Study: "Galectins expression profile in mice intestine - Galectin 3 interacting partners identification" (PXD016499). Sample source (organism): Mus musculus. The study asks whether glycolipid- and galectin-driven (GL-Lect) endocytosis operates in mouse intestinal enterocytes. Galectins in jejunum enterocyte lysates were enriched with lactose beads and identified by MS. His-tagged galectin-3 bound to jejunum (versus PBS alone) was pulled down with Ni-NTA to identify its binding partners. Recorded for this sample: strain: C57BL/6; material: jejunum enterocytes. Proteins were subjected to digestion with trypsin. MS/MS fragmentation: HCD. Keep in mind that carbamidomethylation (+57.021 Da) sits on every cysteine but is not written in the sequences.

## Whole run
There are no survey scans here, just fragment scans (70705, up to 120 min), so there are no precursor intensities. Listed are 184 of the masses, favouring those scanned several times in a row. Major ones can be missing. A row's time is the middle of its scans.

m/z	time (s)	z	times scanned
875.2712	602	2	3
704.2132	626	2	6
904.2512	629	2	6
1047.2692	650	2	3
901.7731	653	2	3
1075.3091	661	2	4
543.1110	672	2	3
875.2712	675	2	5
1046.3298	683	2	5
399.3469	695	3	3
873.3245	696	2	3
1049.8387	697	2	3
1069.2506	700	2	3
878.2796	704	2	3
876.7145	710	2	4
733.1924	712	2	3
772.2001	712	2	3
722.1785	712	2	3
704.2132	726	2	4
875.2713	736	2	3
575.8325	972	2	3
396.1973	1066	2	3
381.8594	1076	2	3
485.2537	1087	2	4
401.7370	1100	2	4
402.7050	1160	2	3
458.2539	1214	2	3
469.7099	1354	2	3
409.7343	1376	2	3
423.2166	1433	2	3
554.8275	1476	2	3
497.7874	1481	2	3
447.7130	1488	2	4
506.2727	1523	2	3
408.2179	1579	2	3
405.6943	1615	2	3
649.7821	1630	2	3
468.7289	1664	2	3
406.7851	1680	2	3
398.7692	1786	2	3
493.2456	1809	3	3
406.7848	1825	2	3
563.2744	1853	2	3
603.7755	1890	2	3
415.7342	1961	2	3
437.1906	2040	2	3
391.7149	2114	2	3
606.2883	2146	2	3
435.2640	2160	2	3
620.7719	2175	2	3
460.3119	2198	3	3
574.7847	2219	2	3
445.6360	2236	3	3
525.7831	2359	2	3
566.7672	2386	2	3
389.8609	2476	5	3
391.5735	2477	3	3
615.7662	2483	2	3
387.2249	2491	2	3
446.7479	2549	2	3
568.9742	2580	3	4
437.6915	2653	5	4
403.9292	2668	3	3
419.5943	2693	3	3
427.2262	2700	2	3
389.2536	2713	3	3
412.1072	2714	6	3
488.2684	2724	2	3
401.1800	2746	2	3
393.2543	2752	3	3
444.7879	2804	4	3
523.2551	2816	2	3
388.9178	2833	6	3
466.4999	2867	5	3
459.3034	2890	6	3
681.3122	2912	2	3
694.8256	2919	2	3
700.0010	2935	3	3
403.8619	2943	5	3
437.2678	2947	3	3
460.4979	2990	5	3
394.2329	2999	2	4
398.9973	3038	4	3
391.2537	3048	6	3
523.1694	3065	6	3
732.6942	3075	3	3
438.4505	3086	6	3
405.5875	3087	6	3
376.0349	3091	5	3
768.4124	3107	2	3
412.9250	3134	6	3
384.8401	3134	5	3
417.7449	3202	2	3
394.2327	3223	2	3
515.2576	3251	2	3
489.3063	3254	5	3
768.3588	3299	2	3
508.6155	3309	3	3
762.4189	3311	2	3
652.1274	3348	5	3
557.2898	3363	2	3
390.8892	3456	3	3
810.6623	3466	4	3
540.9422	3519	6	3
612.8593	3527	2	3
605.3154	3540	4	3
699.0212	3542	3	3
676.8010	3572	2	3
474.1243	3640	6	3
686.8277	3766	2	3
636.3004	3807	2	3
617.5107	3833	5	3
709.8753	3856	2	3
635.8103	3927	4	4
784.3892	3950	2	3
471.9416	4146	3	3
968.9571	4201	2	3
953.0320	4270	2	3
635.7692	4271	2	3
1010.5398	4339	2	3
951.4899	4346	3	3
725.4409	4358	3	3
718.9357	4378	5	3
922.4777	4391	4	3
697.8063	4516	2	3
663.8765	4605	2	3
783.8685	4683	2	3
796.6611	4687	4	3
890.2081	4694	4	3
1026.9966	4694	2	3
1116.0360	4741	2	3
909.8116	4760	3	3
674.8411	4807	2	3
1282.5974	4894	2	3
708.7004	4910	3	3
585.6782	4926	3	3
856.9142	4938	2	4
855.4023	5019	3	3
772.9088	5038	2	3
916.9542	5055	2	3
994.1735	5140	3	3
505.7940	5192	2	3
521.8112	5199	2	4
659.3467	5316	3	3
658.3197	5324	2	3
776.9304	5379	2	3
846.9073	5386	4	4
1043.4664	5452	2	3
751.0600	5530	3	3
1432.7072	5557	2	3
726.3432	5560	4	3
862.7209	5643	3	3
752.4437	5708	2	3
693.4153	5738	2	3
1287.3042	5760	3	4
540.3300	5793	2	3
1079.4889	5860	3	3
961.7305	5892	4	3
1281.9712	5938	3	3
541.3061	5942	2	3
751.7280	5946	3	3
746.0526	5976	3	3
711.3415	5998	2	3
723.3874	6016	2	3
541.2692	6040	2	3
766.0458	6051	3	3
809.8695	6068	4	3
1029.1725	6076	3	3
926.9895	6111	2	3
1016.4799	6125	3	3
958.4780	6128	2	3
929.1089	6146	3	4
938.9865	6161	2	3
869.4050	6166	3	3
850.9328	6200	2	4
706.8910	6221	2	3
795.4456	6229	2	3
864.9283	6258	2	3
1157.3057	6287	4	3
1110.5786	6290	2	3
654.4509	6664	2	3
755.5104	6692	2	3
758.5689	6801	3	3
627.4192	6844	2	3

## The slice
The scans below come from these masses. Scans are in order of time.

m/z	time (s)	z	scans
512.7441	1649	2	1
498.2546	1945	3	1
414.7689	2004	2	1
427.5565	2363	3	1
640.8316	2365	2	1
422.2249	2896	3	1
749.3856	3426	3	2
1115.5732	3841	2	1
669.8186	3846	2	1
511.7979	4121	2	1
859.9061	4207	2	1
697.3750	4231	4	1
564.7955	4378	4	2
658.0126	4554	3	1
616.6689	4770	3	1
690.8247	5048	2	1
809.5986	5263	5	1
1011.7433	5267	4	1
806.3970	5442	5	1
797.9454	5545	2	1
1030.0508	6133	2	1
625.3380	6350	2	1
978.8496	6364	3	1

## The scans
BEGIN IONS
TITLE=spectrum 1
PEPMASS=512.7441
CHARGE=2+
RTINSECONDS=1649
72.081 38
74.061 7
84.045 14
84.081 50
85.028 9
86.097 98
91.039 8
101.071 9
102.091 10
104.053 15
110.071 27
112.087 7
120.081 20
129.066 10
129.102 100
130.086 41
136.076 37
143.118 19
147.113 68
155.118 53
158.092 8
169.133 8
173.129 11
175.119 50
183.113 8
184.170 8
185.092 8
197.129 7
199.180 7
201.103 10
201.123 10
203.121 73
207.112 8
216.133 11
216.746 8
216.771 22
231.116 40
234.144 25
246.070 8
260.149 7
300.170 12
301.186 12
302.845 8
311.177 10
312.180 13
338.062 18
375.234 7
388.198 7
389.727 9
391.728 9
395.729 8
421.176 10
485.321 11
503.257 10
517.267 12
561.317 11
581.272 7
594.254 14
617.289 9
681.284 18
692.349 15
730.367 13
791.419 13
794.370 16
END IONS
Ion assignments: 147.113 = y1, 594.254 = y6, 681.284 = y7, 794.370 = y8, 231.116 = b2, 129.102 = y1-H2O, 130.086 = y1-NH3, 617.289 = y7-CH4SO, 730.367 = y8-CH4SO, 203.121 = a2, 72.081 = imm. V, 84.045 = imm. E-H2O, 84.081 = imm. K-NH3, 86.097 = imm. L/I, 104.053 = imm. M
Best match: VMLSGM(ox)GEGK [highly likely, 90%]

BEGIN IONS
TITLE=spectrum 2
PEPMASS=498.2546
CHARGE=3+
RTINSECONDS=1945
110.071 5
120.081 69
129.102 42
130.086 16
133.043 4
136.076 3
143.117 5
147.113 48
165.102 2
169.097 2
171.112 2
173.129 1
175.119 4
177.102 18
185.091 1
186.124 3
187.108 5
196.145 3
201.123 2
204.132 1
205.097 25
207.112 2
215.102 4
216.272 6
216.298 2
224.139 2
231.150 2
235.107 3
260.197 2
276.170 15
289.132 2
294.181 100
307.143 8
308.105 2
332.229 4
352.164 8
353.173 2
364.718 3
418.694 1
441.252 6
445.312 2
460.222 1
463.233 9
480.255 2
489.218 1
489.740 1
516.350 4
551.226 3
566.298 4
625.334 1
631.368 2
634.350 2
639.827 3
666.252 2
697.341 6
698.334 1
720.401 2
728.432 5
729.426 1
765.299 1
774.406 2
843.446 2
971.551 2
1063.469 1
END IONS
Ion assignments: 147.113 = y1, 332.229 = y3, 445.312 = y4, 516.350 = y5, 728.432 = y7, 364.718 = y7++, 971.551 = y9, 566.298 = y10++, 639.827 = y11++, 697.341 = y12++, 215.102 = b2, 129.102 = y1-H2O, 130.086 = y1-NH3, 187.108 = a2, 551.226 = internal DFCK, 120.081 = imm. F, 133.043 = imm. C(cam)
Best match: VDFCKDPDAIGKK [almost certain, 99%]

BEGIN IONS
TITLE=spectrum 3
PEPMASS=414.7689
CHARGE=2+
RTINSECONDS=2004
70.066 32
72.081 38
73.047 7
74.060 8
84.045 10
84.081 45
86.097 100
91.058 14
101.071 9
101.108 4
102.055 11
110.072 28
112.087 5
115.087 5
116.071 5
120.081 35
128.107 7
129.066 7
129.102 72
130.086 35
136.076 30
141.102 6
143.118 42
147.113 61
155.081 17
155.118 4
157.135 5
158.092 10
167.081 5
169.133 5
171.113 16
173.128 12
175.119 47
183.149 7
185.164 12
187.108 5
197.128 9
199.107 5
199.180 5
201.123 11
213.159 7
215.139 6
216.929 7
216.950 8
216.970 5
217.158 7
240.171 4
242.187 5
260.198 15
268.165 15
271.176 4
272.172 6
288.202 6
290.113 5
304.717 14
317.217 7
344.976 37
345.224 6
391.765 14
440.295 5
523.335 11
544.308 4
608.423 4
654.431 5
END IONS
Ion assignments: -
Best match: unknown

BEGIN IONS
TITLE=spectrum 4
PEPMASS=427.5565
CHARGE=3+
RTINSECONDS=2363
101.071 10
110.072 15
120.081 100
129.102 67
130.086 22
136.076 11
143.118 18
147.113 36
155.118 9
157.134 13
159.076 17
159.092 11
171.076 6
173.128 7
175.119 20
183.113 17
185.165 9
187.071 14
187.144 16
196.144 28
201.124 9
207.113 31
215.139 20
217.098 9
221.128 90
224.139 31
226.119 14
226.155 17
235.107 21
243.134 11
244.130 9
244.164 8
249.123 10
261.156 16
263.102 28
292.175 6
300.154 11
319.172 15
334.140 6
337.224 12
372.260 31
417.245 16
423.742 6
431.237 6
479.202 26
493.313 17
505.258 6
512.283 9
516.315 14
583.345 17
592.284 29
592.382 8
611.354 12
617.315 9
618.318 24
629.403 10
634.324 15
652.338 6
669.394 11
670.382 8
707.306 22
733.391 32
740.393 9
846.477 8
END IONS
Ion assignments: 147.113 = y1, 372.260 = y3, 634.324 = y5, 733.391 = y6, 846.477 = y7, 423.742 = y7++, 249.123 = b2, 129.102 = y1-H2O, 130.086 = y1-NH3, 669.394 = y6-CH4SO, 221.128 = a2, 300.154 = internal DAI, 334.140 = internal FDA, 120.081 = imm. F
Best match: TFDAIVM(ox)DPKK [almost certain, 99%]

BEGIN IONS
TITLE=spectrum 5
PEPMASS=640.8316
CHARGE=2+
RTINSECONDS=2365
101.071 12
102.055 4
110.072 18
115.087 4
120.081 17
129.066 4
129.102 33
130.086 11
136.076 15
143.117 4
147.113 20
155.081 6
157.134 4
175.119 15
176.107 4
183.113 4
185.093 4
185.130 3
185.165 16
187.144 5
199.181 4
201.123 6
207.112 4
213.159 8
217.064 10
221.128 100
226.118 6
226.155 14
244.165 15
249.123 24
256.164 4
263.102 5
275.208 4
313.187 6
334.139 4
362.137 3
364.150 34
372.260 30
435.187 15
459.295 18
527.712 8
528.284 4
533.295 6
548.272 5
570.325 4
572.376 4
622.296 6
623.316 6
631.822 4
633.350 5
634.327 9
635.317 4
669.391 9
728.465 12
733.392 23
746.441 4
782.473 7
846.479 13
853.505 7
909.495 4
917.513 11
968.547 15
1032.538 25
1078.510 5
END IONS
The same neutral mass as scan 4, at another charge and at about the same time. The peaks in common include scan 4's b2, y1, y3, y5, y6 and y7.
Ion assignments: 147.113 = y1, 275.208 = y2, 372.260 = y3, 634.327 = y5, 733.392 = y6, 846.479 = y7, 917.513 = y8, 1032.538 = y9, 249.123 = b2, 364.150 = b3, 435.187 = b4, 548.272 = b5, 129.102 = y1-H2O, 130.086 = y1-NH3, 570.325 = y5-CH4SO, 669.391 = y6-CH4SO, 782.473 = y7-CH4SO, 968.547 = y9-CH4SO, 221.128 = a2, 631.822 = parent-H2O++, 157.134 = internal AI-CO, 185.130 = internal AI, 185.165 = internal IV-CO, 213.159 = internal IV, 226.155 = internal PK, 263.102 = internal FD, 334.139 = internal FDA, 362.137 = internal VM(ox)D, 120.081 = imm. F
Best match: TFDAIVM(ox)DPKK [almost certain, 99%]

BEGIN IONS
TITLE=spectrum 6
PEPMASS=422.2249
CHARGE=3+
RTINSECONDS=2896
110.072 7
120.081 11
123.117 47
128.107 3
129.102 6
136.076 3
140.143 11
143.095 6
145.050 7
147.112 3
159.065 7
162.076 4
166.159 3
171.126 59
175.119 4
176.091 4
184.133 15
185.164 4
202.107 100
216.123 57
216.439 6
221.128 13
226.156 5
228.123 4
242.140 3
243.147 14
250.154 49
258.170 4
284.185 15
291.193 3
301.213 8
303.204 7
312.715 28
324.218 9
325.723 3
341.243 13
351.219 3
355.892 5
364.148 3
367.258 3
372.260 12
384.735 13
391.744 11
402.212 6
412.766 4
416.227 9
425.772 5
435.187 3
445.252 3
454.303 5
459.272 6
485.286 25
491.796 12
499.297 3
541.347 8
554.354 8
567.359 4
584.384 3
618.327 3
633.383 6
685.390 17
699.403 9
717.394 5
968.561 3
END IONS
Relative to scan 4, this peptide measures about 15.99 Da lighter. Shared peaks include that scan's y1 and y3. Shifted by that mass: scan 4's y5 to 618.327, y6 to 717.394.
Ion assignments: 147.112 = y1, 372.260 = y3, 618.327 = y5, 717.394 = y6, 364.148 = b3, 435.187 = b4, 129.102 = y1-H2O, 221.128 = a2, 120.081 = imm. F
Best match: TFDAIVMDPKK [highly likely, 90%]

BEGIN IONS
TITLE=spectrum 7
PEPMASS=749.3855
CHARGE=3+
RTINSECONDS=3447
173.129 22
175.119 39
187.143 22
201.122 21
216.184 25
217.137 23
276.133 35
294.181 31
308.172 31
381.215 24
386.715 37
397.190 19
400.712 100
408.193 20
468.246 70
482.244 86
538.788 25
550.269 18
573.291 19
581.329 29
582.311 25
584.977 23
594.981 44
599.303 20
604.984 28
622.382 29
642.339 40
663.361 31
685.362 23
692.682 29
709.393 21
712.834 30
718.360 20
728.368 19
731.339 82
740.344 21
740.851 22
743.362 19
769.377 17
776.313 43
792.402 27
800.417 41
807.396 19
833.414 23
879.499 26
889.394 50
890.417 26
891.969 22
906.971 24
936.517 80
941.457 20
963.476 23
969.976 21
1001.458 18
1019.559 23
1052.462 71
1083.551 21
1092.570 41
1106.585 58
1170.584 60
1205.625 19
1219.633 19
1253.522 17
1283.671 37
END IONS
Ion assignments: 294.181 = y2, 381.215 = y3, 468.246 = y4, 581.329 = y5, 709.393 = y6, 879.499 = y8, 936.517 = y9, 1083.551 = y10, 1170.584 = y11, 1283.671 = y12, 642.339 = y12++, 792.402 = y14++, 692.682 = y18+++, 308.172 = b3, 550.269 = b5, 663.361 = b6, 800.417 = b7, 400.712 = b7++, 963.476 = b8, 482.244 = b8++, 538.788 = b9++, 582.311 = b10++, 712.834 = b13++, 769.377 = b14++, 833.414 = b15++, 1019.559 = y10-CH4SO, 1106.585 = y11-CH4SO, 573.291 = b10-H2O++, 173.129 = internal LS-CO, 201.122 = internal LS
Best match: LGHNQLHYLSM(ox)GGLQISSFK [almost certain, 99%]

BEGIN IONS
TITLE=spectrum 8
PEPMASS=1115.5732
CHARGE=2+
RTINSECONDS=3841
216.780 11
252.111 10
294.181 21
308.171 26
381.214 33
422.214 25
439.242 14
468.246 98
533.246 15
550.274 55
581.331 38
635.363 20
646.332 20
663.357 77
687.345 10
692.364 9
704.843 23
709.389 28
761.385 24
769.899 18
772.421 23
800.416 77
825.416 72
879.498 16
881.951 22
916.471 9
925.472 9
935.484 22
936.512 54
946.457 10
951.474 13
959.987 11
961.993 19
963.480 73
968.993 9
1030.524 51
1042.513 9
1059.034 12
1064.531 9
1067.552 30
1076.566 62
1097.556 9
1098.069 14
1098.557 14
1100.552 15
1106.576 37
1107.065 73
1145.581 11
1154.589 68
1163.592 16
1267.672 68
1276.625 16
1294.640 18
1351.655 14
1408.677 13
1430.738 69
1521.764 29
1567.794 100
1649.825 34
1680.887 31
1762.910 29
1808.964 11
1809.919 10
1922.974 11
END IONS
Against scan 7, the neutral mass is about 16.00 Da lighter. Recurring here: that scan's b8, y2, y3, y4, y5, y6, y8 and y9. Shifted by that mass, divided by the ion's charge: scan 7's b13++ to 704.843, b14++ to 761.385, b15++ to 825.416, y10 to 1067.552, y11 to 1154.589.
Ion assignments: 294.181 = y2, 381.214 = y3, 468.246 = y4, 581.331 = y5, 709.389 = y6, 879.498 = y8, 936.512 = y9, 1067.552 = y10, 1154.589 = y11, 1267.672 = y12, 1430.738 = y13, 1567.794 = y14, 1680.887 = y15, 1922.974 = y17, 961.993 = y17++, 1030.524 = y18++, 1059.034 = y19++, 308.171 = b3, 422.214 = b4, 550.274 = b5, 663.357 = b6, 800.416 = b7, 963.480 = b8, 1076.566 = b9, 1163.592 = b10, 1294.640 = b11, 1351.655 = b12, 1408.677 = b13, 704.843 = b13++, 1521.764 = b14, 761.385 = b14++, 1649.825 = b15, 825.416 = b15++, 1762.910 = b16, 881.951 = b16++, 925.472 = b17++, 968.993 = b18++, 1042.513 = b19++, 692.364 = y6-NH3, 533.246 = b5-NH3, 646.332 = b6-NH3, 946.457 = b8-NH3, 1145.581 = b10-H2O, 1276.625 = b11-H2O, 916.471 = b17-H2O++, 959.987 = b18-H2O++, 635.363 = a6, 772.421 = a7, 935.484 = a8, 1106.576 = parent-H2O++, 1107.065 = parent-NH3++, 252.111 = internal HN
Best match: LGHNQLHYLSMGGLQISSFK [almost certain, 99%]

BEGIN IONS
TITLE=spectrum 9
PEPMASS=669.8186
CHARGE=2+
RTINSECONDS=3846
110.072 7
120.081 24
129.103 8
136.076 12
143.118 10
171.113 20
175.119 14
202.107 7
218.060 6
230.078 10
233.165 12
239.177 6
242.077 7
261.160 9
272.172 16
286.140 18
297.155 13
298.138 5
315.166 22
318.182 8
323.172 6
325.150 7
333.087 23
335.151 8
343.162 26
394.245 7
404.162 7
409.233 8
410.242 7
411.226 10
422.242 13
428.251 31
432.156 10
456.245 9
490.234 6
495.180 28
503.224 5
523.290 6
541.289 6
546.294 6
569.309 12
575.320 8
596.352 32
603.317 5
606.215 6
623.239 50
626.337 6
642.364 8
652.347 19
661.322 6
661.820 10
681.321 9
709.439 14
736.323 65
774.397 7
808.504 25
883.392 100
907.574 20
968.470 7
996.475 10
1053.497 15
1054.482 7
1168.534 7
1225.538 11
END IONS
Ion assignments: 175.119 = y1, 335.151 = y2, 495.180 = y3, 623.239 = y4, 736.323 = y5, 883.392 = y6, 996.475 = y7, 1053.497 = y8, 1168.534 = y9, 1225.538 = y10, 171.113 = b2, 286.140 = b3, 343.162 = b4, 456.245 = b5, 603.317 = b6, 606.215 = y4-NH3, 490.234 = y7-NH3++, 325.150 = b4-H2O, 143.118 = a2, 315.166 = a4, 428.251 = a5, 575.320 = a6, 230.078 = internal GDG, 233.165 = internal LF-CO, 261.160 = internal LF, 318.182 = internal GLF, 120.081 = imm. F
Best match: LGDGLFLQCCR [almost certain, 99%]

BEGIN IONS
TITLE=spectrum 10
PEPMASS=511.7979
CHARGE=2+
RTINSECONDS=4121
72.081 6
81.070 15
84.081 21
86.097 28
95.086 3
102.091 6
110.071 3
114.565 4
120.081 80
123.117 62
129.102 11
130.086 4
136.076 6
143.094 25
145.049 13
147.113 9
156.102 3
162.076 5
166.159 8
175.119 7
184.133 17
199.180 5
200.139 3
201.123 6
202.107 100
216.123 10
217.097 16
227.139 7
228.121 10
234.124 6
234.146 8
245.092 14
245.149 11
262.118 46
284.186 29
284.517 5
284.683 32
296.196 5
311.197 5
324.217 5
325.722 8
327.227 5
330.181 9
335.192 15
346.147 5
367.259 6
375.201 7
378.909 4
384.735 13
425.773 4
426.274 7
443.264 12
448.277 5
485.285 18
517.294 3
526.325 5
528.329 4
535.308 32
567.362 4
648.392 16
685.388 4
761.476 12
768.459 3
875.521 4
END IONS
Ion assignments: 147.113 = y1, 234.146 = y2, 335.192 = y3, 448.277 = y4, 535.308 = y5, 648.392 = y6, 761.476 = y7, 875.521 = y8, 262.118 = b2, 375.201 = b3, 129.102 = y1-H2O, 130.086 = y1-NH3, 517.294 = y5-H2O, 245.092 = b2-NH3, 234.124 = a2, 84.081 = imm. K-NH3, 86.097 = imm. L/I, 120.081 = imm. F
Best match: FNLISLTSK [almost certain, 99%]

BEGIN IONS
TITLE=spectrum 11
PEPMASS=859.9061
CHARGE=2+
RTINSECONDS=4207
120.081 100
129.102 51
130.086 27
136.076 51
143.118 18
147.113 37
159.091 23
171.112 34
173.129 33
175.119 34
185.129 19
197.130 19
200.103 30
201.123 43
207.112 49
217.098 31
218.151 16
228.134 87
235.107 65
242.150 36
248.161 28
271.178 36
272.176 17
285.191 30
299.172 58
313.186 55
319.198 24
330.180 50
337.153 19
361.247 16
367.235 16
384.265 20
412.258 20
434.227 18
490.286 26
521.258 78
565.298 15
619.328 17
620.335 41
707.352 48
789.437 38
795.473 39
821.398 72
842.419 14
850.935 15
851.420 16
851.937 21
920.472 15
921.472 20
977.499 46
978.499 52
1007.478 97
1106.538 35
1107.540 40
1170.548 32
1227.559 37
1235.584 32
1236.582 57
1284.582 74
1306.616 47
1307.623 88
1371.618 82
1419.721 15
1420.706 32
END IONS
Ion assignments: 147.113 = y1, 218.151 = y2, 319.198 = y3, 434.227 = y4, 521.258 = y5, 620.335 = y6, 707.352 = y7, 821.398 = y8, 1007.478 = y9, 1170.548 = y10, 1227.559 = y11, 1284.582 = y12, 1371.618 = y13, 235.107 = b2, 129.102 = y1-H2O, 130.086 = y1-NH3, 201.123 = y2-NH3, 217.098 = b2-H2O, 330.180 = b3-H2O, 207.112 = a2, 120.081 = imm. F, 136.076 = imm. Y, 159.091 = imm. W
Best match: FSLSGGYWNSVSDTAK [almost certain, 99%]
Probable second peptide in the scan: VAGALAEEGMGLEEITK, 2+, precursor 859.44. Ions: 171.112 = b2, 228.134 = b3, 248.161 = y2, 299.172 = b4, 361.247 = y3, 412.258 = b5, 490.286 = y4, 619.328 = y5, 789.437 = y7, 920.472 = y8, 977.499 = y9, 1106.538 = y10, 1235.584 = y11, 1306.616 = y12

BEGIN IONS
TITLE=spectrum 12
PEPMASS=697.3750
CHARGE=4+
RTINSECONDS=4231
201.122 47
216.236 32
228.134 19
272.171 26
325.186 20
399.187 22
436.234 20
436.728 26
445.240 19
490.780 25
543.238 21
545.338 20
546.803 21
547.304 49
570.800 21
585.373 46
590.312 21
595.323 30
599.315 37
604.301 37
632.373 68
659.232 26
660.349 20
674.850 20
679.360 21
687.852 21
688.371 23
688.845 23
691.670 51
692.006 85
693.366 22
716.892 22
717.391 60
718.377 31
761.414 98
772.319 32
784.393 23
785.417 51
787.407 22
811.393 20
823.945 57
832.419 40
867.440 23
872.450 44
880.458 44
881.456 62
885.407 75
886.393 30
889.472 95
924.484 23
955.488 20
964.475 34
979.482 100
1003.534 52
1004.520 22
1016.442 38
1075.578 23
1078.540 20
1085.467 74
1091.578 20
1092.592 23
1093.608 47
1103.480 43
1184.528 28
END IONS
Ion assignments: 272.171 = y2, 585.373 = y5, 823.945 = y17++, 595.323 = y18+++, 1092.592 = y22++, 1003.534 = b8, 570.800 = b9++, 599.315 = b10++, 784.393 = b14++, 692.006 = b20+++, 785.417 = b6-H2O, 872.450 = b7-H2O, 436.728 = b7-H2O++, 590.312 = b10-H2O++, 964.475 = b18-H2O++
Best match: WRYPSLSLHGIEGAFSGSGAKTVIPR [highly likely, 90%]

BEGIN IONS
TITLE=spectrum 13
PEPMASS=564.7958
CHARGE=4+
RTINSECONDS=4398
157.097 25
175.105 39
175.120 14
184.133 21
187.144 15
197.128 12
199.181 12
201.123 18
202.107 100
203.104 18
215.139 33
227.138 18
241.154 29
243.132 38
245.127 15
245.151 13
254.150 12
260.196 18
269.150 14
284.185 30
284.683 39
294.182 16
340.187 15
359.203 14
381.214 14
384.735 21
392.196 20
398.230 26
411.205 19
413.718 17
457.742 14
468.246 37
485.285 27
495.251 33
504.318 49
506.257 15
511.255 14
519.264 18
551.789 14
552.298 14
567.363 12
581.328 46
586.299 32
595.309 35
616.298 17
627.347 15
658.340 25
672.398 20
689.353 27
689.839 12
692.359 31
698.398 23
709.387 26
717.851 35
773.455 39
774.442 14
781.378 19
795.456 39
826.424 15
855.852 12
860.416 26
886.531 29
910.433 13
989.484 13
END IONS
Relative to scan 8, this peptide measures about 26.02 Da heavier. The peaks in common include scan 8's y2, y3, y4, y5 and y6. Shifted by that mass, divided by the ion's charge: that scan's b7 to 826.424, b8 to 989.484, b13++ to 717.851.
Ion assignments: 294.182 = y2, 381.214 = y3, 468.246 = y4, 581.328 = y5, 709.387 = y6, 197.128 = b2, 826.424 = b7, 413.718 = b7++, 989.484 = b8, 495.251 = b8++, 551.789 = b9++, 595.309 = b10++, 717.851 = b13++, 692.359 = y6-NH3, 586.299 = b10-H2O++
Best match: (+26)-LGHNQLHYLSMGGLQISSFK [about even, 50%] or other [about even, 50%]

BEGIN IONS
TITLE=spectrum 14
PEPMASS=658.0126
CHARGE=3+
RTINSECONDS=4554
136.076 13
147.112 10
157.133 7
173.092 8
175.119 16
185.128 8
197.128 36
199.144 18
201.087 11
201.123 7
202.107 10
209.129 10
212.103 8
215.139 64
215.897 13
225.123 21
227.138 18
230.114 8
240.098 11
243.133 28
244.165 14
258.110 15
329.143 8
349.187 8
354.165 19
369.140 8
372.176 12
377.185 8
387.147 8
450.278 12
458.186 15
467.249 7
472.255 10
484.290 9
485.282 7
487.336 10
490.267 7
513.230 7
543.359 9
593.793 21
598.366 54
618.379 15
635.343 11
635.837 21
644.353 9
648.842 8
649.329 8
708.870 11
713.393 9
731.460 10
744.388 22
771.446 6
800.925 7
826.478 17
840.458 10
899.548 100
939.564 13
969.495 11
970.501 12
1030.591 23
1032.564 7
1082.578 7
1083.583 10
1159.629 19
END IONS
Ion assignments: 147.112 = y1, 487.336 = y4, 618.379 = y5, 731.460 = y6, 899.548 = y8, 450.278 = y8++, 1030.591 = y9, 1159.629 = y10, 644.353 = y11++, 708.870 = y12++, 744.388 = y13++, 800.925 = y14++, 243.133 = b2, 372.176 = b3, 635.343 = y11-H2O++, 635.837 = y11-NH3++, 225.123 = b2-H2O, 354.165 = b3-H2O, 467.249 = b4-H2O, 215.139 = a2, 157.133 = internal IA-CO, 173.092 = internal AE-CO, 185.128 = internal IA, 201.087 = internal AE, 230.114 = internal EQ-CO, 240.098 = internal EQ-H2O, 258.110 = internal EQ, 329.143 = internal AEQ, 458.186 = internal AEQE
Best match: EIEIAEQEMPALMALRK [almost certain, 99%]

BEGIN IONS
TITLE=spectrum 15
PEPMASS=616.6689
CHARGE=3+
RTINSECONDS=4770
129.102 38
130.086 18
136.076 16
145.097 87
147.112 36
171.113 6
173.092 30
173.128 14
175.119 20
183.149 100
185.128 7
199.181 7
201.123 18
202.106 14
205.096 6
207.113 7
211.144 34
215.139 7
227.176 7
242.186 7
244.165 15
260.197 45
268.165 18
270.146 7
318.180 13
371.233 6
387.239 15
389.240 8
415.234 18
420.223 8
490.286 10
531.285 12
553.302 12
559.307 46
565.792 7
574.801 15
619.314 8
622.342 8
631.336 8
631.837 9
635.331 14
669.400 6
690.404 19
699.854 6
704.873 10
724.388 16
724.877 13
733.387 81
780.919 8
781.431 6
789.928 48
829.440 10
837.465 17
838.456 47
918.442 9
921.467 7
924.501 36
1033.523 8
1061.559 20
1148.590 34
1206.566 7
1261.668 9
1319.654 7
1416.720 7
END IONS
Ion assignments: 147.112 = y1, 260.197 = y2, 389.240 = y3, 490.286 = y4, 690.404 = y6, 837.465 = y7, 1061.559 = y9, 531.285 = y9++, 1148.590 = y10, 574.801 = y10++, 1261.668 = y11, 631.336 = y11++, 704.873 = y12++, 733.387 = y13++, 789.928 = y14++, 838.456 = y15++, 559.307 = y15+++, 173.092 = b2, 270.146 = b3, 924.501 = b9, 129.102 = y1-H2O, 130.086 = y1-NH3, 242.186 = y2-H2O, 371.233 = y3-H2O, 565.792 = y10-H2O++, 622.342 = y11-H2O++, 724.388 = y13-H2O++, 724.877 = y13-NH3++, 780.919 = y14-H2O++, 829.440 = y15-H2O++, 145.097 = a2, 171.113 = internal LG, 173.128 = internal IS-CO, 183.149 = internal PL-CO, 201.123 = internal IS, 205.096 = internal GF, 211.144 = internal PL, 215.139 = internal LT, 268.165 = internal PLG, 318.180 = internal LGF, 415.234 = internal PLGF, 631.837 = y11++ M+1
Best match: TAPLGFISHSFSLTELK [almost certain, 99%]

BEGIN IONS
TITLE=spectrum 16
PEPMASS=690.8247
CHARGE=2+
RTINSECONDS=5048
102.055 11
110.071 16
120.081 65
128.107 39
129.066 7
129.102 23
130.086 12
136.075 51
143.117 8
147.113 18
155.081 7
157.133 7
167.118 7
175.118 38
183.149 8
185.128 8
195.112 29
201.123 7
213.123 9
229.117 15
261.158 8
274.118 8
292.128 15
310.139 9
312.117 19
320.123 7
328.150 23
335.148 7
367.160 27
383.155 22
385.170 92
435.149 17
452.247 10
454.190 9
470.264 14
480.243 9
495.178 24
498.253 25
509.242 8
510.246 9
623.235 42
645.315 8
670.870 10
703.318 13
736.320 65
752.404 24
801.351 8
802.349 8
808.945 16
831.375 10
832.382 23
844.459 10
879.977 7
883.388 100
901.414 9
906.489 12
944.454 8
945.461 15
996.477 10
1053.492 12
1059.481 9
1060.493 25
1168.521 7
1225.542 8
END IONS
Compared with scan 9, the neutral mass is about 42.01 Da heavier. Recurring here: scan 9's y3, y4, y5, y6, y7, y8, y9 and y10. Moved by the same mass: scan 9's b2 to 213.123, b3 to 328.150, b4 to 385.170, b5 to 498.253, b6 to 645.315.
Ion assignments: 175.118 = y1, 335.148 = y2, 495.178 = y3, 623.235 = y4, 736.320 = y5, 883.388 = y6, 996.477 = y7, 1053.492 = y8, 1168.521 = y9, 1225.542 = y10, 213.123 = b2, 328.150 = b3, 385.170 = b4, 498.253 = b5, 645.315 = b6, 195.112 = b2-H2O, 310.139 = b3-H2O, 367.160 = b4-H2O, 480.243 = b5-H2O, 128.107 = a1, 185.128 = a2, 261.158 = internal LF, 120.081 = imm. F
Best match: (ac)-LGDGLFLQCCR [highly likely, 85%] or other [less likely, 15%]

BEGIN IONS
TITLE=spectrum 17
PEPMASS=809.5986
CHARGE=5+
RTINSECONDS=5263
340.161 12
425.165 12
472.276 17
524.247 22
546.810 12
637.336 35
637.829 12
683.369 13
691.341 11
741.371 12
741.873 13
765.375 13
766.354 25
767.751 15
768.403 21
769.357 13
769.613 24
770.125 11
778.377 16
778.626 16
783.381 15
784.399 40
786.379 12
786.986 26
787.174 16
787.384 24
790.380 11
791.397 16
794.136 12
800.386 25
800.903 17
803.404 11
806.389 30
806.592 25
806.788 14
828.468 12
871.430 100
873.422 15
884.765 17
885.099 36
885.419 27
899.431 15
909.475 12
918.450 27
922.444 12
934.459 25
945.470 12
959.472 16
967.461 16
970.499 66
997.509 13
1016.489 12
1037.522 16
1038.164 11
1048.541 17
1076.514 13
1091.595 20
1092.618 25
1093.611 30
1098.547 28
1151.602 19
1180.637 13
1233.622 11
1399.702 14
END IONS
Ion assignments: 524.247 = y4, 637.336 = y5, 784.399 = y6, 871.430 = y7, 970.499 = y8, 1098.547 = y9, 909.475 = y15++, 1233.622 = y20++, 884.765 = y21+++, 340.161 = b3, 691.341 = b6, 934.459 = b8, 899.431 = b22+++, 885.099 = y21+++ M+1
Best match: NPQTHLKDPDM(ox)VWDFWSLRPESLHQVSFLFSDR [highly likely, 90%]

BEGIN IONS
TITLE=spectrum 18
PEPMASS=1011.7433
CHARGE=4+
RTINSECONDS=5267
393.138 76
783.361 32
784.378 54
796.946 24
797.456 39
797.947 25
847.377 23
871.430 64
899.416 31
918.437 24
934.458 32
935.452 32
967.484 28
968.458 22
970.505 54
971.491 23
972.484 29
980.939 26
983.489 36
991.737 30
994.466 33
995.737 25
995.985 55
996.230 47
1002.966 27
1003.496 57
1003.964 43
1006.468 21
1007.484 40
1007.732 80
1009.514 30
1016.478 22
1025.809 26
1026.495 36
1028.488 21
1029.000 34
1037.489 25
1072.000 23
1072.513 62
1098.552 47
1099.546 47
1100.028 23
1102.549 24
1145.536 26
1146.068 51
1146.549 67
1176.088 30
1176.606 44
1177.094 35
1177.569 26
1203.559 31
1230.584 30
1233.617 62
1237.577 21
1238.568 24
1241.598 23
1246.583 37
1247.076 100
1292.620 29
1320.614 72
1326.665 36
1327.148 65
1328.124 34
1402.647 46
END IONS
The same neutral mass as scan 17, at another charge and at about the same time. Shared peaks include that scan's b8, b22+++, y7, y8, y9 and y20++.
Ion assignments: 784.378 = y6, 871.430 = y7, 970.505 = y8, 1098.552 = y9, 1009.514 = y17++, 1102.549 = y18++, 1176.088 = y19++, 1233.617 = y20++, 1326.665 = y21++, 1037.489 = y25+++, 934.458 = b8, 1146.549 = b10, 847.377 = b14++, 899.416 = b22+++, 995.737 = parent-CH4SO++++, 1007.484 = parent-NH3++++, 995.985 = parent-CH4SO++++ M+1, 996.230 = parent-CH4SO++++ M+2, 1007.732 = parent-NH3++++ M+1, 1099.546 = y9 M+1
Best match: NPQTHLKDPDM(ox)VWDFWSLRPESLHQVSFLFSDR [highly likely, 90%]

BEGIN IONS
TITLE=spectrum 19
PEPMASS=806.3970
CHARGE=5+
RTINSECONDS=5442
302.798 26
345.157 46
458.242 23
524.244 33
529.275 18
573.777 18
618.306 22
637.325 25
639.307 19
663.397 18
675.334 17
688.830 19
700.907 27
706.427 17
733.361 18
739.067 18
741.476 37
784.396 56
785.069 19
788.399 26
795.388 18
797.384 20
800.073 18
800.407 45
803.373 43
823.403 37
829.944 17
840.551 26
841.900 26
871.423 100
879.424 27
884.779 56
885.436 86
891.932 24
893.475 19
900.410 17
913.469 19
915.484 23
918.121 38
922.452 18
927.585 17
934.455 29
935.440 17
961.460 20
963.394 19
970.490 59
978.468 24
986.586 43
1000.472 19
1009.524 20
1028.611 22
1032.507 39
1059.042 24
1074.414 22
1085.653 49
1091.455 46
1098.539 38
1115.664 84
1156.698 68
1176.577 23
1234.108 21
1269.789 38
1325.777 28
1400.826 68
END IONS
Against scan 18, the neutral mass is about 16.00 Da lighter. Recurring here: scan 18's b8, y6, y7, y8, y9 and y17++.
Ion assignments: 524.244 = y4, 637.325 = y5, 784.396 = y6, 871.423 = y7, 970.490 = y8, 1098.539 = y9, 618.306 = y10++, 1009.524 = y17++, 884.779 = y21+++, 961.460 = y23+++, 934.455 = b8, 573.777 = b10++, 639.307 = b11++, 688.830 = b12++
Best match: NPQTHLKDPDMVWDFWSLRPESLHQVSFLFSDR [highly likely, 90%]

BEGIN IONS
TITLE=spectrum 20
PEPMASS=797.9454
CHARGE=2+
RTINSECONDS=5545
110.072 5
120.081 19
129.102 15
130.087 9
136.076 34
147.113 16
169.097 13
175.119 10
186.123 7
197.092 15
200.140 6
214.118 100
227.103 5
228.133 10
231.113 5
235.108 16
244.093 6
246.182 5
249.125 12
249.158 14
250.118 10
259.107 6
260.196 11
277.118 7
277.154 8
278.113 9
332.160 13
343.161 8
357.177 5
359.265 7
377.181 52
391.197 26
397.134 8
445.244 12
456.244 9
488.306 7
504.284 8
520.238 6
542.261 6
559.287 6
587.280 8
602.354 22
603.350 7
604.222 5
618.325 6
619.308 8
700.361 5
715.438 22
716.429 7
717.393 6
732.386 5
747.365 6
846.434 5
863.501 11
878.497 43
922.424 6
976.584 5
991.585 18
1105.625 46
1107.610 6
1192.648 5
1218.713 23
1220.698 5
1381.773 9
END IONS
Ion assignments: 147.113 = y1, 260.196 = y2, 359.265 = y3, 488.306 = y4, 602.354 = y5, 715.438 = y6, 878.497 = y7, 991.585 = y8, 1105.625 = y9, 1218.713 = y10, 1381.773 = y11, 214.118 = b2, 377.181 = b3, 717.393 = b6, 129.102 = y1-H2O, 130.087 = y1-NH3, 197.092 = b2-NH3, 587.280 = b5-NH3, 700.361 = b6-NH3, 186.123 = a2, 200.140 = internal LN-CO, 228.133 = internal LN, 244.093 = internal NE, 249.158 = internal YL-CO, 250.118 = internal NY-CO, 277.154 = internal YL, 278.113 = internal NY, 343.161 = internal NEV, 357.177 = internal INE, 391.197 = internal NYL, 456.244 = internal INEV, 504.284 = internal YLNL, 520.238 = internal YINE, 136.076 = imm. Y
Best match: VNYLNLYINEVLK [almost certain, 99%]

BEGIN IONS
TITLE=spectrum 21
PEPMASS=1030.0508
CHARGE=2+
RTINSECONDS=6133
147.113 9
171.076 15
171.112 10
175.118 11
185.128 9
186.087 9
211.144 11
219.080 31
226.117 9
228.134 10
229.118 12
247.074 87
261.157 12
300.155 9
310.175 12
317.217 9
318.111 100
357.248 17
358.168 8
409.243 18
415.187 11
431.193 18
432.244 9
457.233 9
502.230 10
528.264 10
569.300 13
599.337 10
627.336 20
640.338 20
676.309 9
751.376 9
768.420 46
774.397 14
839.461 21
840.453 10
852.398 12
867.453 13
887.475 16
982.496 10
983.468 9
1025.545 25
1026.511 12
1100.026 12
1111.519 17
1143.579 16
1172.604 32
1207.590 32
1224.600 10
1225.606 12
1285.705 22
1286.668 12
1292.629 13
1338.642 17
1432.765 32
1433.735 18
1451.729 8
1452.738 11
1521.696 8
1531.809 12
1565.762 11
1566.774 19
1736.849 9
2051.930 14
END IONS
Ion assignments: 147.113 = y1, 357.248 = y3, 768.420 = y7, 839.461 = y8, 1025.545 = y9, 1172.604 = y10, 1285.705 = y11, 1432.765 = y12, 1531.809 = y13, 171.112 = b1, 300.155 = b2, 415.187 = b3, 528.264 = b4, 627.336 = b5, 774.397 = b6, 887.475 = b7, 599.337 = a5
Best match: (ac)-KEDLVFIFWAPENAPLK [more likely than not, 70%] or K(ac)EDLVFIFWAPENAPLK [less likely, 20%]
Too few site-determining ions to place the modification firmly.

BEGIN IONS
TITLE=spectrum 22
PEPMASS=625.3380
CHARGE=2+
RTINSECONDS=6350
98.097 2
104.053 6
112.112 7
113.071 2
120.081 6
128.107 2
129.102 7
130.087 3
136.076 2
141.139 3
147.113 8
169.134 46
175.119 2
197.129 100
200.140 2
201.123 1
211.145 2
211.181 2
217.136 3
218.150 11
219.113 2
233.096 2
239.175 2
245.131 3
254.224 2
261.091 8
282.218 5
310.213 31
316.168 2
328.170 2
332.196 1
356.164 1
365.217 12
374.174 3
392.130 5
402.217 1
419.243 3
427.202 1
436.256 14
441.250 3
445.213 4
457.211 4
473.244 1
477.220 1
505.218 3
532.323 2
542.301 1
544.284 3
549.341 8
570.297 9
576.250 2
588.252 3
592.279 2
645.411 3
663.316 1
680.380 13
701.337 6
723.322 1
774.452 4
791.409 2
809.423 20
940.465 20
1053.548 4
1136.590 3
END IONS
Ion assignments: 147.113 = y1, 332.196 = y3, 592.279 = y5, 663.316 = y6, 1136.590 = y10, 129.102 = y1-H2O, 130.087 = y1-NH3, 310.213 = b3-H2O, 104.053 = imm. M
Best match: ILTKMAEMQGK [highly likely, 90%]

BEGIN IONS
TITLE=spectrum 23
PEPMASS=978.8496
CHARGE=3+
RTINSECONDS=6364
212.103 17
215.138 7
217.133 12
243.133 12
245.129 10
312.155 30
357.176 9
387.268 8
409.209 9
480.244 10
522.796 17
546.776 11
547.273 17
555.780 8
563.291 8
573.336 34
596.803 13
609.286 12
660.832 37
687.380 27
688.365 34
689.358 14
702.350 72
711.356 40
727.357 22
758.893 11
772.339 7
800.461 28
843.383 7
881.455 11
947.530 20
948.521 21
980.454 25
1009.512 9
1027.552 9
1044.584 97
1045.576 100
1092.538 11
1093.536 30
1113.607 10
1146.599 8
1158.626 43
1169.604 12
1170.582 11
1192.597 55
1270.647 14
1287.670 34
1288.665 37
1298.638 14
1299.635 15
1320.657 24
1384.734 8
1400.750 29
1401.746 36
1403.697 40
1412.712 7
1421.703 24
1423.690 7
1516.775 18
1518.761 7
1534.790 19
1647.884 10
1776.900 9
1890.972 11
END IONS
Ion assignments: 387.268 = y3, 573.336 = y5, 687.380 = y6, 800.461 = y7, 947.530 = y8, 1044.584 = y9, 522.796 = y9++, 1158.626 = y10, 1287.670 = y11, 1400.750 = y12, 312.155 = b3, 409.209 = b4, 480.244 = b5, 609.286 = b6, 843.383 = b8, 980.454 = b9, 1093.536 = b10, 547.273 = b10++, 1192.597 = b11, 596.803 = b11++, 1320.657 = b12, 660.832 = b12++, 1421.703 = b13, 711.356 = b13++, 1534.790 = b14, 1647.884 = b15, 1776.900 = b16, 1890.972 = b17, 1027.552 = y9-NH3, 1270.647 = y11-NH3, 1403.697 = b13-H2O, 702.350 = b13-H2O++, 1516.775 = b14-H2O, 758.893 = b14-H2O++, 212.103 = internal NP, 215.138 = internal TI, 217.133 = internal PF-CO, 243.133 = internal IE, 245.129 = internal PF, 357.176 = internal IEN, 1288.665 = y11 M+1, 1401.746 = y12 M+1
Best match: (+26)-LGDPAEYAHLVQTIIENPFLNGEVIR [more likely than not, 65%] or other [less likely, 35%]

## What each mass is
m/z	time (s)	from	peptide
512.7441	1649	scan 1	VMLSGM(ox)GEGK
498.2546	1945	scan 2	VDFCKDPDAIGKK
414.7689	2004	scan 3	unassigned
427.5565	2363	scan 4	TFDAIVM(ox)DPKK
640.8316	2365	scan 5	TFDAIVM(ox)DPKK
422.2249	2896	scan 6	TFDAIVMDPKK
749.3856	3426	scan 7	LGHNQLHYLSM(ox)GGLQISSFK
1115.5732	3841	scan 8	LGHNQLHYLSMGGLQISSFK
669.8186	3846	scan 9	LGDGLFLQCCR
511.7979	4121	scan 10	FNLISLTSK
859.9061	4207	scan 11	FSLSGGYWNSVSDTAK
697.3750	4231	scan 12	WRYPSLSLHGIEGAFSGSGAKTVIPR
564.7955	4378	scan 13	(+26)-LGHNQLHYLSMGGLQISSFK (uncertain)
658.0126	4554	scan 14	EIEIAEQEMPALMALRK
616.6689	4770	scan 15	TAPLGFISHSFSLTELK
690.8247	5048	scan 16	(ac)-LGDGLFLQCCR
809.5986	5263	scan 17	NPQTHLKDPDM(ox)VWDFWSLRPESLHQVSFLFSDR
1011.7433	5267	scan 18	NPQTHLKDPDM(ox)VWDFWSLRPESLHQVSFLFSDR
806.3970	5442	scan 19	NPQTHLKDPDMVWDFWSLRPESLHQVSFLFSDR
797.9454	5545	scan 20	VNYLNLYINEVLK
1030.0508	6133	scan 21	(ac)-KEDLVFIFWAPENAPLK (site uncertain)
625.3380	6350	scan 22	ILTKMAEMQGK
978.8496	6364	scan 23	(+26)-LGDPAEYAHLVQTIIENPFLNGEVIR (uncertain)